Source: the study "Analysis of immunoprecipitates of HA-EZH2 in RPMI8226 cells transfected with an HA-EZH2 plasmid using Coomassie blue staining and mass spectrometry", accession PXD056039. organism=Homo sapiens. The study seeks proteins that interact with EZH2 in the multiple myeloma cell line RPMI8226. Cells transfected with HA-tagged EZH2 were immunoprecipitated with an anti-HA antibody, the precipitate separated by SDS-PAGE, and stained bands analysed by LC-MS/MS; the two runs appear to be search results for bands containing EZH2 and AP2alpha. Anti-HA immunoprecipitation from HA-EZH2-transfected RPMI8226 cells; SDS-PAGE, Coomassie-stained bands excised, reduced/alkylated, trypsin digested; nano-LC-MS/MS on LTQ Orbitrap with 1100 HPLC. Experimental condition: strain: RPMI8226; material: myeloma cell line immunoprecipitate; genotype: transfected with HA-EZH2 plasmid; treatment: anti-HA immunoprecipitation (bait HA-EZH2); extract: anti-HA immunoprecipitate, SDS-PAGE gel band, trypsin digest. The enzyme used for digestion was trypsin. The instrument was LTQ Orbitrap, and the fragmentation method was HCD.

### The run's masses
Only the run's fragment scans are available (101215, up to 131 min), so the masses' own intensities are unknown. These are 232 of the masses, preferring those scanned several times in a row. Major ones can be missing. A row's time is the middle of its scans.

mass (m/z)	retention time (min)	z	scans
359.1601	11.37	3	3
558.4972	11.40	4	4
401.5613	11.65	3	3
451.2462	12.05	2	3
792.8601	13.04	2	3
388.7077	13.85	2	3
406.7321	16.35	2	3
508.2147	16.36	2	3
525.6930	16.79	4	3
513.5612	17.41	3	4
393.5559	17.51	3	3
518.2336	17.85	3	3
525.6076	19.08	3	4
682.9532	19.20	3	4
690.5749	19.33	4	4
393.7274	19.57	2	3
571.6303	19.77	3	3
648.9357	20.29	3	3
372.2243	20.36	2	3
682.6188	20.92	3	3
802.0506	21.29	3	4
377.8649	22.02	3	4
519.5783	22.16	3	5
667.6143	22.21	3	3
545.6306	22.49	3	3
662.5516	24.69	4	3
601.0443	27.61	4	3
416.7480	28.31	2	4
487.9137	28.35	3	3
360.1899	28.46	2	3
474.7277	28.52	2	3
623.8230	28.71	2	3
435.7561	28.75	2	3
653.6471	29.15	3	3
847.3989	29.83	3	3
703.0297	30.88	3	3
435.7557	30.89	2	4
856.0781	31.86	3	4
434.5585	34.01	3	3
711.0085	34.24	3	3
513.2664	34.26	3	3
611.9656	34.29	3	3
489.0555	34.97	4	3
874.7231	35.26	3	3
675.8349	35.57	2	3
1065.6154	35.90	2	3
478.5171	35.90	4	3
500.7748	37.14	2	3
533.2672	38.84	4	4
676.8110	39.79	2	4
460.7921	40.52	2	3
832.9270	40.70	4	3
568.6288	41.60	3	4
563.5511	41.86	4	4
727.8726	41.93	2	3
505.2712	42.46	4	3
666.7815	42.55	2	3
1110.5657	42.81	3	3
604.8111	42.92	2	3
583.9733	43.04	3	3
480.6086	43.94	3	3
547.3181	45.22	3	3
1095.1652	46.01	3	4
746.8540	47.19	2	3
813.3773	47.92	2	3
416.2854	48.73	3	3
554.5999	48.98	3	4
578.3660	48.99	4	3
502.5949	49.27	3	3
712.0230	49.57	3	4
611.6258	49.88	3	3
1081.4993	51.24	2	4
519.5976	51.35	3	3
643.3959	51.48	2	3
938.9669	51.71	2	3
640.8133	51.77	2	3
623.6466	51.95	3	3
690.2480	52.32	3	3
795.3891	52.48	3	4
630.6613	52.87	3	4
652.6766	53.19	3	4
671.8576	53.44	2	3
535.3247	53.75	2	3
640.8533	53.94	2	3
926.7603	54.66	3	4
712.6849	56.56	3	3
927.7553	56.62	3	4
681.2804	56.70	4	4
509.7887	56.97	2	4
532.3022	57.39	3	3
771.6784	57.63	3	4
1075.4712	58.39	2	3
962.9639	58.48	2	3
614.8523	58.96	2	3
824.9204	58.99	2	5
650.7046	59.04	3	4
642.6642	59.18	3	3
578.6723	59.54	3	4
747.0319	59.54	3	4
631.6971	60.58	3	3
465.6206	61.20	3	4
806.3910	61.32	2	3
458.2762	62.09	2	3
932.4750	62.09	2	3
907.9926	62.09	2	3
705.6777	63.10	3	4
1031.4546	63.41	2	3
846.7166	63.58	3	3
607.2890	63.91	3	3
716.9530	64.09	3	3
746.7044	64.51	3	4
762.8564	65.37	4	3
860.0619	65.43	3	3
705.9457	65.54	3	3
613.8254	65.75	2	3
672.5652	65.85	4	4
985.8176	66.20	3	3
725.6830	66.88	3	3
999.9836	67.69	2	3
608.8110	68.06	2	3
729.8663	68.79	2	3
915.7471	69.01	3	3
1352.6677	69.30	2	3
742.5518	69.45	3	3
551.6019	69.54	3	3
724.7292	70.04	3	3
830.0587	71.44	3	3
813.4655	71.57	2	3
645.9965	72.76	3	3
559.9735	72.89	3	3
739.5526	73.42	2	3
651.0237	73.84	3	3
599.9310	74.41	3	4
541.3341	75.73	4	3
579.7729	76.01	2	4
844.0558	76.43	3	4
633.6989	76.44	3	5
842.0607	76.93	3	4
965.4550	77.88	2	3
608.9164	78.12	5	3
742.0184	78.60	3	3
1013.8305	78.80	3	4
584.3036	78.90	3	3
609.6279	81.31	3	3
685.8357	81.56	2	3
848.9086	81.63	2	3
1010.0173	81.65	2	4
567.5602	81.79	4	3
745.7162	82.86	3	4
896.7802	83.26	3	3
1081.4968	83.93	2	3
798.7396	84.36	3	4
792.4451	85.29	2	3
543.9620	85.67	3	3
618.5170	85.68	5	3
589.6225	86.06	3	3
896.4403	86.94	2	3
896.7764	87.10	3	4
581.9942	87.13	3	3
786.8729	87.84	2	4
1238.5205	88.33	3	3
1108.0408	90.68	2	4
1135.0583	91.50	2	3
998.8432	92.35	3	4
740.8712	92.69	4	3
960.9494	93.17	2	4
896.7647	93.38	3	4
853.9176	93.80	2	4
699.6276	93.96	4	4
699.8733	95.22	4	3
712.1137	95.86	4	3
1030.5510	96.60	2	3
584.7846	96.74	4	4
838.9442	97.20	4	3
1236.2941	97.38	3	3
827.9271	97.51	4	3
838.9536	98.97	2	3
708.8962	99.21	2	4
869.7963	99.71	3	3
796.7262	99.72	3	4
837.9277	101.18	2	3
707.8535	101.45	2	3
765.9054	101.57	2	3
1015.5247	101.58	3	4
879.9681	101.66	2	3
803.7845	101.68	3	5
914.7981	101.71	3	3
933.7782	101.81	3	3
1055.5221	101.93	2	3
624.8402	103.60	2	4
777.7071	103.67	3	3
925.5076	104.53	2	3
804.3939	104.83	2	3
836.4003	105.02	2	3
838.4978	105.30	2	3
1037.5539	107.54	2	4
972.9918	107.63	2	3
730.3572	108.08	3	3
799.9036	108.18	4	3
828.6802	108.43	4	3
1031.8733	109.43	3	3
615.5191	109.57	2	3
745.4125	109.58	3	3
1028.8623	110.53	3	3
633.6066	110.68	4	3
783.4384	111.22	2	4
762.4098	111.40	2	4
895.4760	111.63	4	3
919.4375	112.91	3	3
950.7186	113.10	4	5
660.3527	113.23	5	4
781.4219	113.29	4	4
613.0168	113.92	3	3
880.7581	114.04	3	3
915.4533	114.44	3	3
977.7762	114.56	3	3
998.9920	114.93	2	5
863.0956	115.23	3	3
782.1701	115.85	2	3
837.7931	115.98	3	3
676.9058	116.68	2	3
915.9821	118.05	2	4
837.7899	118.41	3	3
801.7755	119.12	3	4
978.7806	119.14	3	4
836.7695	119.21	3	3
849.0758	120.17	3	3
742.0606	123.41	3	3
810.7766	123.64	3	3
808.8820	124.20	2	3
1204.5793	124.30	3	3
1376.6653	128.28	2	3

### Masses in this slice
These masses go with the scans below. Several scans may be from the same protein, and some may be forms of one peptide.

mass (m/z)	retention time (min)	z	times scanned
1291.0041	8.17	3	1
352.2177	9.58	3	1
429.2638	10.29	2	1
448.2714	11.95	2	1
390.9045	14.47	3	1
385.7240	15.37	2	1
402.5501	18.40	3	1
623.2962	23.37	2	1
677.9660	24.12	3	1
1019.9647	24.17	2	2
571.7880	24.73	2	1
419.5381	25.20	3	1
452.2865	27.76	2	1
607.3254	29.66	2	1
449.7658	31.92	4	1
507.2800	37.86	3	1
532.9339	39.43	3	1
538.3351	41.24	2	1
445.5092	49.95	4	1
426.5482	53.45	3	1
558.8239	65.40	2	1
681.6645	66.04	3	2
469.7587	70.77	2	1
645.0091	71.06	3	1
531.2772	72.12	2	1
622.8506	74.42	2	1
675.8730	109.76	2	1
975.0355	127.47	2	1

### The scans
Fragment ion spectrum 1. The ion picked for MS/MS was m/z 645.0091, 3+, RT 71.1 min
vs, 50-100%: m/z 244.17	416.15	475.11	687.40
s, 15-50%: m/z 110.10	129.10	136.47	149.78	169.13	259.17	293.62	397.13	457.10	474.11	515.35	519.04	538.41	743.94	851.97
Putative peptide: DNSELGSETRYPLLLPK as its M+1 isotope
Probability: 0.90
Matched peaks:
y1-H2O	129.10
y2	244.17
y12++	687.40
y13++	743.94
y15++	851.97

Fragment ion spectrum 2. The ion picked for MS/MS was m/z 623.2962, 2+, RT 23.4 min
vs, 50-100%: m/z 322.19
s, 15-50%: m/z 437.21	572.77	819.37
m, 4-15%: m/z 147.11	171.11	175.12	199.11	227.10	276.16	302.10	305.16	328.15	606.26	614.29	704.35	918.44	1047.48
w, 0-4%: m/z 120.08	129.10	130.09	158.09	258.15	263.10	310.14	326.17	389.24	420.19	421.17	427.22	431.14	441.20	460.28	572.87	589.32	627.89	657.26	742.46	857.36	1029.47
Putative peptide: TPEVDDEALEK
Probability: 0.99
Matched peaks:
y1-H2O	129.10
y1-NH3	130.09
y1	147.11
a2	171.11
b2	199.11
internal-PE	227.10
y2-H2O	258.15
y2	276.16
b3-H2O	310.14
internal-PEV	326.17
b3	328.15
y3	389.24
b4	427.22
internal-DDEA	431.14
internal-PEVD	441.20
y4	460.28
y10++	572.77
y5	589.32
p-H2O++	614.29
y6	704.35
y7	819.37
b8	857.36
y8	918.44
y9-H2O	1029.47
y9	1047.48

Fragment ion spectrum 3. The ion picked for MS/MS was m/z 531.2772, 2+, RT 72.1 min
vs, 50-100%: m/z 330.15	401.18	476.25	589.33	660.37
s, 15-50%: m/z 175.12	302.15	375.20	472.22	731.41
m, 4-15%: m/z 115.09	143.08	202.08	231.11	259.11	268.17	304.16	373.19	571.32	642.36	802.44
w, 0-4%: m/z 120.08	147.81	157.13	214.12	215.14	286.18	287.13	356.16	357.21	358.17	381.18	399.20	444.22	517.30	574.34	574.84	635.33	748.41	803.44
Putative peptide: unidentified

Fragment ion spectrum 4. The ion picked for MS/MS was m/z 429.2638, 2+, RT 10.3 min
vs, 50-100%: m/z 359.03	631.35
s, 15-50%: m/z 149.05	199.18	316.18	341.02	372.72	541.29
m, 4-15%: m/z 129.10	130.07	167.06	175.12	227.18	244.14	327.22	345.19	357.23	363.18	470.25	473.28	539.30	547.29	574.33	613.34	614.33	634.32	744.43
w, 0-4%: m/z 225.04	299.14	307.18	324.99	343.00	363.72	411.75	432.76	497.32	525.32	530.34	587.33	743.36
Putative peptide: LLEAQKR
Probability: 0.55
Matched peaks:
y1	175.12
a2	199.18
b2	227.18
y5-H2O++	307.18
y5++	316.18
y6-H2O++	363.72
y6++	372.72
y5-H2O	613.34
y5-NH3	614.33
y5	631.35
y6	744.43

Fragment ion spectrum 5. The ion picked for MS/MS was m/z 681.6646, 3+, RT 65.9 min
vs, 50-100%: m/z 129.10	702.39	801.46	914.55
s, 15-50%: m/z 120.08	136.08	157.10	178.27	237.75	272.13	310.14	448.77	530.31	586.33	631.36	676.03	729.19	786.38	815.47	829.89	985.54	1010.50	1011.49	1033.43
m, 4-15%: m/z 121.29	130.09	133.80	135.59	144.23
Putative peptide: GVDLSGNDFKGGYFPENVK
Probability: 0.90
Matched peaks:
imm F	120.08
a2	129.10
y1-NH3	130.09
imm Y	136.08
b2	157.10
b3	272.13
y5	586.33
y14++	786.38
y15++	829.89
y9	1010.50

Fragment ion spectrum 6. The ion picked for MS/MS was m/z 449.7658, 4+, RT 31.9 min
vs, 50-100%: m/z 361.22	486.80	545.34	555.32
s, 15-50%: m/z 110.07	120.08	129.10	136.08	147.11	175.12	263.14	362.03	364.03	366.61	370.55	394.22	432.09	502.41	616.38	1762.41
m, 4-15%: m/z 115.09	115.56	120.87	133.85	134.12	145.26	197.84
Putative peptide: QLRVRFATHAAALSVR
Probability: 0.90
Matched peaks:
imm H	110.07
imm F	120.08
y1	175.12
y3	361.22
b9+++	370.55
b8++	486.80
y5	545.34
b9++	555.32
y6	616.38

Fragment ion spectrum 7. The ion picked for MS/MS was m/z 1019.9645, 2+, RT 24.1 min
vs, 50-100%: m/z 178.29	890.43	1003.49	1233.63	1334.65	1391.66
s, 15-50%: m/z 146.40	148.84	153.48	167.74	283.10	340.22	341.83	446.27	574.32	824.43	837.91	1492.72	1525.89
Putative peptide: EVGNM[Oxidation]TGTTEINSDQGLEK
Probability: 0.90
Matched peaks:
y4	446.27
y5	574.32
y8	890.43
y9	1003.49
y12	1334.65
y13	1391.66
y14	1492.72

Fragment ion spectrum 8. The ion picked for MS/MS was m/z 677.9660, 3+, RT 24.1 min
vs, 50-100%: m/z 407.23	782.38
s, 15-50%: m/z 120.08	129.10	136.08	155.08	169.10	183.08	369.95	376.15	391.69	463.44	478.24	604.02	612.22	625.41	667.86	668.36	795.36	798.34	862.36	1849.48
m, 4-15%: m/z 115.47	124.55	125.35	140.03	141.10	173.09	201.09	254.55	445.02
Putative peptide: EAEAM[Oxidation]KATEDGTPYDPYK
Probability: 0.60
Matched peaks:
y1-H2O	129.10
imm Y	136.08
a2	173.09
b2-H2O	183.08
b2	201.09
internal-PYD	376.15
y6++	391.69
y3	407.23
y6	782.38

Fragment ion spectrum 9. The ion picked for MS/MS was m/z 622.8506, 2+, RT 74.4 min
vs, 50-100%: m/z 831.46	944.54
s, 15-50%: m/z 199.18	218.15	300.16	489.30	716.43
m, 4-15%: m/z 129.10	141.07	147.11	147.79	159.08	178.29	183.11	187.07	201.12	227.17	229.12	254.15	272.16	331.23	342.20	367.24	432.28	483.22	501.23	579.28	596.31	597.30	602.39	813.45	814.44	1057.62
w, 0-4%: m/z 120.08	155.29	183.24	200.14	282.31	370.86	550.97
Putative peptide: unassigned

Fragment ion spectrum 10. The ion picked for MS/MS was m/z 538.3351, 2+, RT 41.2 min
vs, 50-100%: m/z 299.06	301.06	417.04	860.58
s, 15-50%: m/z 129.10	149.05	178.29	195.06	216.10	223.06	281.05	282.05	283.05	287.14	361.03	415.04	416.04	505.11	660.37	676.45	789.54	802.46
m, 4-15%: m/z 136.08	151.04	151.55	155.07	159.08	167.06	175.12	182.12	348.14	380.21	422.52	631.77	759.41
Putative peptide: SQALLFIKR
Probability: 0.99
Matched peaks:
y1	175.12
b2	216.10
b3	287.14
b6	660.37
y5	676.45
y6	789.54
y7	860.58

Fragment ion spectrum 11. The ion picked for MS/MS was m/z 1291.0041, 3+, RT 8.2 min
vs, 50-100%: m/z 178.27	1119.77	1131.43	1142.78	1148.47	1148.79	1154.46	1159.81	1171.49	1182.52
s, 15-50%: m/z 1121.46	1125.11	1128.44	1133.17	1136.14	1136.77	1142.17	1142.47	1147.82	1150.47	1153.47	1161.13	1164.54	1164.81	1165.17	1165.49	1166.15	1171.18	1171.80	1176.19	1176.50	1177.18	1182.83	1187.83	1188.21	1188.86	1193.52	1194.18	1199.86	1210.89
Putative peptide: no confident match

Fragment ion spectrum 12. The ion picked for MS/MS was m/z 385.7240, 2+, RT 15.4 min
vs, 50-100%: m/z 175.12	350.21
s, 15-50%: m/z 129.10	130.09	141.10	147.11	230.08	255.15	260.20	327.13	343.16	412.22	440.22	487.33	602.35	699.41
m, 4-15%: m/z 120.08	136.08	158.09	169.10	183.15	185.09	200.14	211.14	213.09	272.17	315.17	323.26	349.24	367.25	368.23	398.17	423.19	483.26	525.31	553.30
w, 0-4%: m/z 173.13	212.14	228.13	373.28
Putative peptide: APDNIIK
Probability: 0.99
Matched peaks:
y1-H2O	129.10
y1-NH3	130.09
a2	141.10
y1	147.11
b2	169.10
y2	260.20
internal-PDN	327.13
internal-DNI	343.16
y6++	350.21
y3	373.28
b4	398.17
internal-PDNI	440.22
y4	487.33
internal-PDNII	553.30
y5	602.35
y6	699.41

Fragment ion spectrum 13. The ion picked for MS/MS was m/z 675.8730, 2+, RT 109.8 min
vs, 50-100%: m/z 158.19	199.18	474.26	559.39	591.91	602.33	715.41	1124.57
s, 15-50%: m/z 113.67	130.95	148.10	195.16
Putative peptide: LLDFFLGQEIR
Probability: 0.75
Matched peaks:
a2	199.18
y5	602.33
y6	715.41
y9	1124.57

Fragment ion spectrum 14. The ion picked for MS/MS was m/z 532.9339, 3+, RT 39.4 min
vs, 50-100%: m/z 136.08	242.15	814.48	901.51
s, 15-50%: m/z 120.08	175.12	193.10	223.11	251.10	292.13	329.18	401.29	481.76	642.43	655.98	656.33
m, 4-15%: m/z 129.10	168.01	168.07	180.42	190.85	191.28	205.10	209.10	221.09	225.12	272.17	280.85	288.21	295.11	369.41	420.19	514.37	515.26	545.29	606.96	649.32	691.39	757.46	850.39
Putative peptide: no peptide assigned
Some peaks fit a peptide that may have been co-isolated: YSGDQILIR [z=2] - y1 175.12, b2 251.10, y2 288.21, y3 401.29, y4 514.37, y5 642.43, y7 814.48, y8 901.51

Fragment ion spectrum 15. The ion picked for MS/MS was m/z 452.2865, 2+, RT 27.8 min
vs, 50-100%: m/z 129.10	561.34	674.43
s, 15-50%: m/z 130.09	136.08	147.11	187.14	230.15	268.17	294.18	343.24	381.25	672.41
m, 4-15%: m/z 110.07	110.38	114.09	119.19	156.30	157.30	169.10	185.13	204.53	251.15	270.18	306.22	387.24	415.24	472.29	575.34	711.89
Putative peptide: TKIPAVFK
Probability: 0.70
Matched peaks:
y1-H2O	129.10
y1-NH3	130.09
y1	147.11
internal-PA	169.10
b2	230.15
internal-PAV	268.17
y2	294.18
b3	343.24
internal-IPAV	381.25
internal-PAVF	415.24
y5	561.34
y6	674.43

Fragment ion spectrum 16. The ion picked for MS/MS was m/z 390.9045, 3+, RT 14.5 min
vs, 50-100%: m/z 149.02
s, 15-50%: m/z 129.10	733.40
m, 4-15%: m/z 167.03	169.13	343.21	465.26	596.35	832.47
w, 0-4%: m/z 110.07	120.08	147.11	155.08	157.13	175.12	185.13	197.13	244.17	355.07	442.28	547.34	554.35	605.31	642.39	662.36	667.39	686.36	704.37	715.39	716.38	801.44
Putative peptide: LKPVADRFPK
Probability: 0.99
Matched peaks:
imm F	120.08
y1-H2O	129.10
y1	147.11
y2	244.17
y8++	465.26
y4	547.34
y5	662.36
y6-H2O	715.39
y6	733.40
y7	832.47
Likely interfering peptide: LAGPVPAR [z=2] - y1 175.12, b2 185.13, y3 343.21, y4 442.28, y6 596.35, y7 667.39

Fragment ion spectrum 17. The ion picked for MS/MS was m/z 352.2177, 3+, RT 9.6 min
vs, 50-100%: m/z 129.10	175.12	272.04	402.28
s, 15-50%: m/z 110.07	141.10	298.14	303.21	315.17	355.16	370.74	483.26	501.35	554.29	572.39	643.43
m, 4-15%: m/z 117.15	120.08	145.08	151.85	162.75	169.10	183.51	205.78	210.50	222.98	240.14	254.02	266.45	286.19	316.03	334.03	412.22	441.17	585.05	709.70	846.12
Putative peptide: KADPAAVVKR
Probability: 0.99
Matched peaks:
internal-PA-CO	141.10
internal-PA	169.10
y1	175.12
internal-PAA	240.14
y2-NH3	286.19
b3-NH3	298.14
y2	303.21
b3	315.17
internal-ADPA	355.16
y7++	370.74
y3	402.28
b4	412.22
b5	483.26
y4	501.35
b6	554.29
y5	572.39
y6	643.43

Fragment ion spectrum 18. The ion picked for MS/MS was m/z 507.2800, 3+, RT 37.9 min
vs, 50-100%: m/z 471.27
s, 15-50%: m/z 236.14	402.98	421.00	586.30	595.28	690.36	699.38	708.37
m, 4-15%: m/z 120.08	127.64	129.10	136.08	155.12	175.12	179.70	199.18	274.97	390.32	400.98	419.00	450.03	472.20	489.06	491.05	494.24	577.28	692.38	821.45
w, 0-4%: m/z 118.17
Putative peptide: EVHQTLILDPAQR
Probability: 0.99
Matched peaks:
y1	175.12
y4++	236.14
y4	471.27
b4	494.24
b5-H2O	577.28
y5	586.30
b5	595.28
b6-H2O	690.36
y6	699.38
b6	708.37
b7	821.45

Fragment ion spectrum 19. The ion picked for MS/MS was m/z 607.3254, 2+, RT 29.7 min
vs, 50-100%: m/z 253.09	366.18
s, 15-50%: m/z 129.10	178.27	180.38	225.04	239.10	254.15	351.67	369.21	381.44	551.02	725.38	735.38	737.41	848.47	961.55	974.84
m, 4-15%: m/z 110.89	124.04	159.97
Putative peptide: DHILSTLGETK
Probability: 0.90
Matched peaks:
y1-H2O	129.10
b2	253.09
b3	366.18
y7	735.38
y8	848.47
y9	961.55

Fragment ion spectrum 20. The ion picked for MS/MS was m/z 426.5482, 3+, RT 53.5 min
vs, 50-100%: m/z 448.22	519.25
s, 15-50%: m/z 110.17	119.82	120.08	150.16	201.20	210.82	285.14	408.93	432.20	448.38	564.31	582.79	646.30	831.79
Putative peptide: FHFVDLAGSER
Probability: 0.99
Matched peaks:
imm F	120.08
b2	285.14
b3	432.20
y4	448.22
y5	519.25
b5	646.30

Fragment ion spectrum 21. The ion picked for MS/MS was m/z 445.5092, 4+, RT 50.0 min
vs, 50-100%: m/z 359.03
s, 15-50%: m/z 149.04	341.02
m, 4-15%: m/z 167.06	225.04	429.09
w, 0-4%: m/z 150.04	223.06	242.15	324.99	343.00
Putative peptide: [Gln->pyro-Glu]-QLRVRFATHAAALSVR
Probability: 0.60
Matched peaks: no ion series assigned

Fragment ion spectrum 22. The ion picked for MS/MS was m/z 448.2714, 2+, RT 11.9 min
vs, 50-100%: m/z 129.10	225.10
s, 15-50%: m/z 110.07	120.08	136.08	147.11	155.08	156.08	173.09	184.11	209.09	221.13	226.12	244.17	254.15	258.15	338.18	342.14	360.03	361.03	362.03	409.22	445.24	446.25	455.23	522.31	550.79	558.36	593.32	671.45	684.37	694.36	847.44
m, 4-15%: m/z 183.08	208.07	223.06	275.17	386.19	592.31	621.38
Putative peptide: SHLAIVQK
Probability: 0.99
Matched peaks:
imm H	110.07
y1-H2O	129.10
y1	147.11
b2	225.10
y4++	244.17
y2-NH3	258.15
y2	275.17
b3	338.18
b4	409.22
b5	522.31
y5	558.36
b6	621.38
y6	671.45

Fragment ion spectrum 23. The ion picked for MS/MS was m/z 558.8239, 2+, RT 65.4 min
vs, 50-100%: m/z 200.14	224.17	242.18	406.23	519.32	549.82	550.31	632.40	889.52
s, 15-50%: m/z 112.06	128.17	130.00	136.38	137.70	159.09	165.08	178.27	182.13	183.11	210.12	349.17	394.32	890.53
Putative peptide: QVAWILATSK
Probability: 0.90
Matched peaks:
imm W	159.09
a2	200.14
b2-H2O	210.12
y4	406.23
y5	519.32
p-H2O++	549.82
p-NH3++	550.31
y6	632.40
y8	889.52

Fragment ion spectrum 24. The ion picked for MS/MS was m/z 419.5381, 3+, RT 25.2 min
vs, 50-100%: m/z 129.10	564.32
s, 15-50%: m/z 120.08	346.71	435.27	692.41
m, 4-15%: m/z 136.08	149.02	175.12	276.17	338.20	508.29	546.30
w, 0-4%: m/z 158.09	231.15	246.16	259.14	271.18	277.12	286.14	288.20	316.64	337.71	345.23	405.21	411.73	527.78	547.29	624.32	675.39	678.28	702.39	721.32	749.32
Putative peptide: DSGRDFAYVAR
Probability: 0.99
Matched peaks:
imm F	120.08
imm Y	136.08
y1-NH3	158.09
y1	175.12
y2	246.16
y3	345.23
y4	508.29
y9++	527.78
b6	678.28
a7	721.32
b7	749.32

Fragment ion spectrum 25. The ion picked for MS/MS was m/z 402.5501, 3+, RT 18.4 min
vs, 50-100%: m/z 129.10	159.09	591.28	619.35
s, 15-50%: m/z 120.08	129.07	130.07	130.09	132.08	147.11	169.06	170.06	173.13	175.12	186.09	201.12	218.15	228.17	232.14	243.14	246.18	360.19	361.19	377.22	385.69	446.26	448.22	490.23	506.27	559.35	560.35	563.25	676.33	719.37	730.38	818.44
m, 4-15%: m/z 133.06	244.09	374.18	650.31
Putative peptide: WTVVKTEEGR as its M+1 isotope
Probability: 0.99
Matched peaks:
imm W	159.09
y1	175.12
y2	232.14
y6++	360.19
y3	361.19
y4	490.23
y5	591.28
y6	719.37
y7	818.44

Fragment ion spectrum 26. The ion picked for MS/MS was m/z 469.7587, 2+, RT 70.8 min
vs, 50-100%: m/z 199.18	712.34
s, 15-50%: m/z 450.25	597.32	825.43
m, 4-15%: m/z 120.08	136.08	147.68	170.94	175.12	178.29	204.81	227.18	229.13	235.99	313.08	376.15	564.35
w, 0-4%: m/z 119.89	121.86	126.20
Putative peptide: IIDFGFAR
Probability: 0.99
Matched peaks:
imm F	120.08
y1	175.12
a2	199.18
b2	227.18
y4	450.25
y5	597.32
y6	712.34
y7	825.43

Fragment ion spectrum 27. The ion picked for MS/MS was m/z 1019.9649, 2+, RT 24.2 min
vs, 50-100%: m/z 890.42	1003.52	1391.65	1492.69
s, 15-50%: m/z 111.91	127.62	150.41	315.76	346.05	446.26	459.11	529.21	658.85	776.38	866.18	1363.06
Same precursor as scan 7 and at about the same time. Shared peaks include that scan's y4, y8 and y13.
Putative peptide: EVGNM[Oxidation]TGTTEINSDQGLEK
Probability: 0.90
Matched peaks:
y4	446.26
b5-H2O	529.21
y7	776.38
y8	890.42
y9	1003.52
y13	1391.65
y14	1492.69

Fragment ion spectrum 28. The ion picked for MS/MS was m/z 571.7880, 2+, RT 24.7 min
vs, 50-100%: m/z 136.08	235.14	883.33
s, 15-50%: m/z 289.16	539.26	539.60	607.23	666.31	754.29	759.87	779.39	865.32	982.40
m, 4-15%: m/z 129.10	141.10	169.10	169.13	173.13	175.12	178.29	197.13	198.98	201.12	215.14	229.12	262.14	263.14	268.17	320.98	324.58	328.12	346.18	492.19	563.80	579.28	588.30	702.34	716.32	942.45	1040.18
Putative peptide: LSYLSSSETR
Probability: 0.99
Matched peaks:
imm Y	136.08
a2	173.13
y1	175.12
b2	201.12
b3-H2O	346.18
y5	579.28
y6	666.31
y7	779.39
y8	942.45

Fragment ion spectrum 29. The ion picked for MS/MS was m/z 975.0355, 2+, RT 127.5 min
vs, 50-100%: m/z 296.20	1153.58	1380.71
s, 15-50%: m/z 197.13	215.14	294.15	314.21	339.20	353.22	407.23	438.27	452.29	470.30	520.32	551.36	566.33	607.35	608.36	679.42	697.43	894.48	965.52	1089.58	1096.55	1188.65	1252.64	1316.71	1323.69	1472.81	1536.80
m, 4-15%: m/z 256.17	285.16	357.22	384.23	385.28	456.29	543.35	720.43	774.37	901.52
Putative peptide: ITVVGVGAVGMACAISILM[Oxidation]K
Probability: 0.99
Matched peaks:
b2-H2O	197.13
b2	215.14
internal-VVG	256.17
internal-GVGA	285.16
y2	294.15
b3-H2O	296.20
b3	314.21
internal-TVVG	357.22
y3	407.23
b5-H2O	452.29
b5	470.30
y4	520.32
y5-CH4SO	543.35
b6-H2O	551.36
y5	607.35
b8-H2O	679.42
b8	697.43
y6	720.43
y8	894.48
y9-CH4SO	901.52
y9	965.52
y11-CH4SO	1089.58
y10	1096.55
y11	1153.58
y12-CH4SO	1188.65
y12	1252.64
y14-CH4SO	1316.71
y13	1323.69
y14	1380.71
y16-CH4SO	1472.81
y16	1536.80

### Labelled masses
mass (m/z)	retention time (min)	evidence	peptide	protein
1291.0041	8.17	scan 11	unknown	-
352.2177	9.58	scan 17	KADPAAVVKR	AFAP1
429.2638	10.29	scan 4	LLEAQKR (uncertain)	-
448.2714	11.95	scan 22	SHLAIVQK	CNNM4 (or a close relative)
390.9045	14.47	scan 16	LKPVADRFPK	YY1AP1
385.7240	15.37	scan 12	APDNIIK	YY1AP1 (or a close relative)
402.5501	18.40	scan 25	WTVVKTEEGR as its M+1 isotope	YY1AP1 (or a close relative)
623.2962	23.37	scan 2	TPEVDDEALEK	LGB of Bos taurus, a contaminant
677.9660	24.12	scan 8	EAEAM[Oxidation]KATEDGTPYDPYK (uncertain)	OSBP, if the peptide is right
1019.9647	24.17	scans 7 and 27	EVGNM[Oxidation]TGTTEINSDQGLEK	YY1AP1
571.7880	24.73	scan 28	LSYLSSSETR	KIF7
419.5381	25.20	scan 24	DSGRDFAYVAR	a variant or close relative of APBB1
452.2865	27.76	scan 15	TKIPAVFK (uncertain)	LGB of Bos taurus, a contaminant, if the peptide is right
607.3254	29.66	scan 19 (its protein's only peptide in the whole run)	DHILSTLGETK	BACH1 (rests on one peptide)
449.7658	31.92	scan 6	QLRVRFATHAAALSVR	SFPQ
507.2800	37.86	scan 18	EVHQTLILDPAQR	YY1AP1
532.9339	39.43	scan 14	unknown	-
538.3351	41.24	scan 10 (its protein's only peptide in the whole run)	SQALLFIKR	SYMPK (rests on one peptide)
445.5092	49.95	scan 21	[Gln->pyro-Glu]-QLRVRFATHAAALSVR (uncertain)	SFPQ, if the peptide is right
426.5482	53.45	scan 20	FHFVDLAGSER	KIF7 (or a close relative)
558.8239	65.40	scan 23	QVAWILATSK	YY1AP1 (or a close relative)
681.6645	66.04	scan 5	GVDLSGNDFKGGYFPENVK	FLII
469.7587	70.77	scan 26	IIDFGFAR	RPS6KA5 (or a close relative)
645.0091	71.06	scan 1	DNSELGSETRYPLLLPK as its M+1 isotope	YY1AP1
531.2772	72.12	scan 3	unknown	-
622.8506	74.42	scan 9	unknown	-
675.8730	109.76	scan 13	LLDFFLGQEIR (uncertain)	CNNM4, if the peptide is right
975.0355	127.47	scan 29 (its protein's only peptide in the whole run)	ITVVGVGAVGMACAISILM[Oxidation]K	LDHA (rests on one peptide)

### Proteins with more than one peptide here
- Scans 1, 7, 12, 16, 18, 23, 25 and 27: 7 peptides of YY1-associated protein 1 (YY1AP1, Q9H869). These scans cover residues 153-165, 270-279, 333-339, 397-432, 438-447 and 746-755 of its 796 residues. 3 of the peptides could also come from a close relative.
- Scans 20 and 28: 2 peptides of Kinesin-like protein KIF7 (KIF7, Q2M1P5). These scans cover residues 248-258 and 1088-1097 of its 1343 residues. 1 of the peptides could also come from a close relative.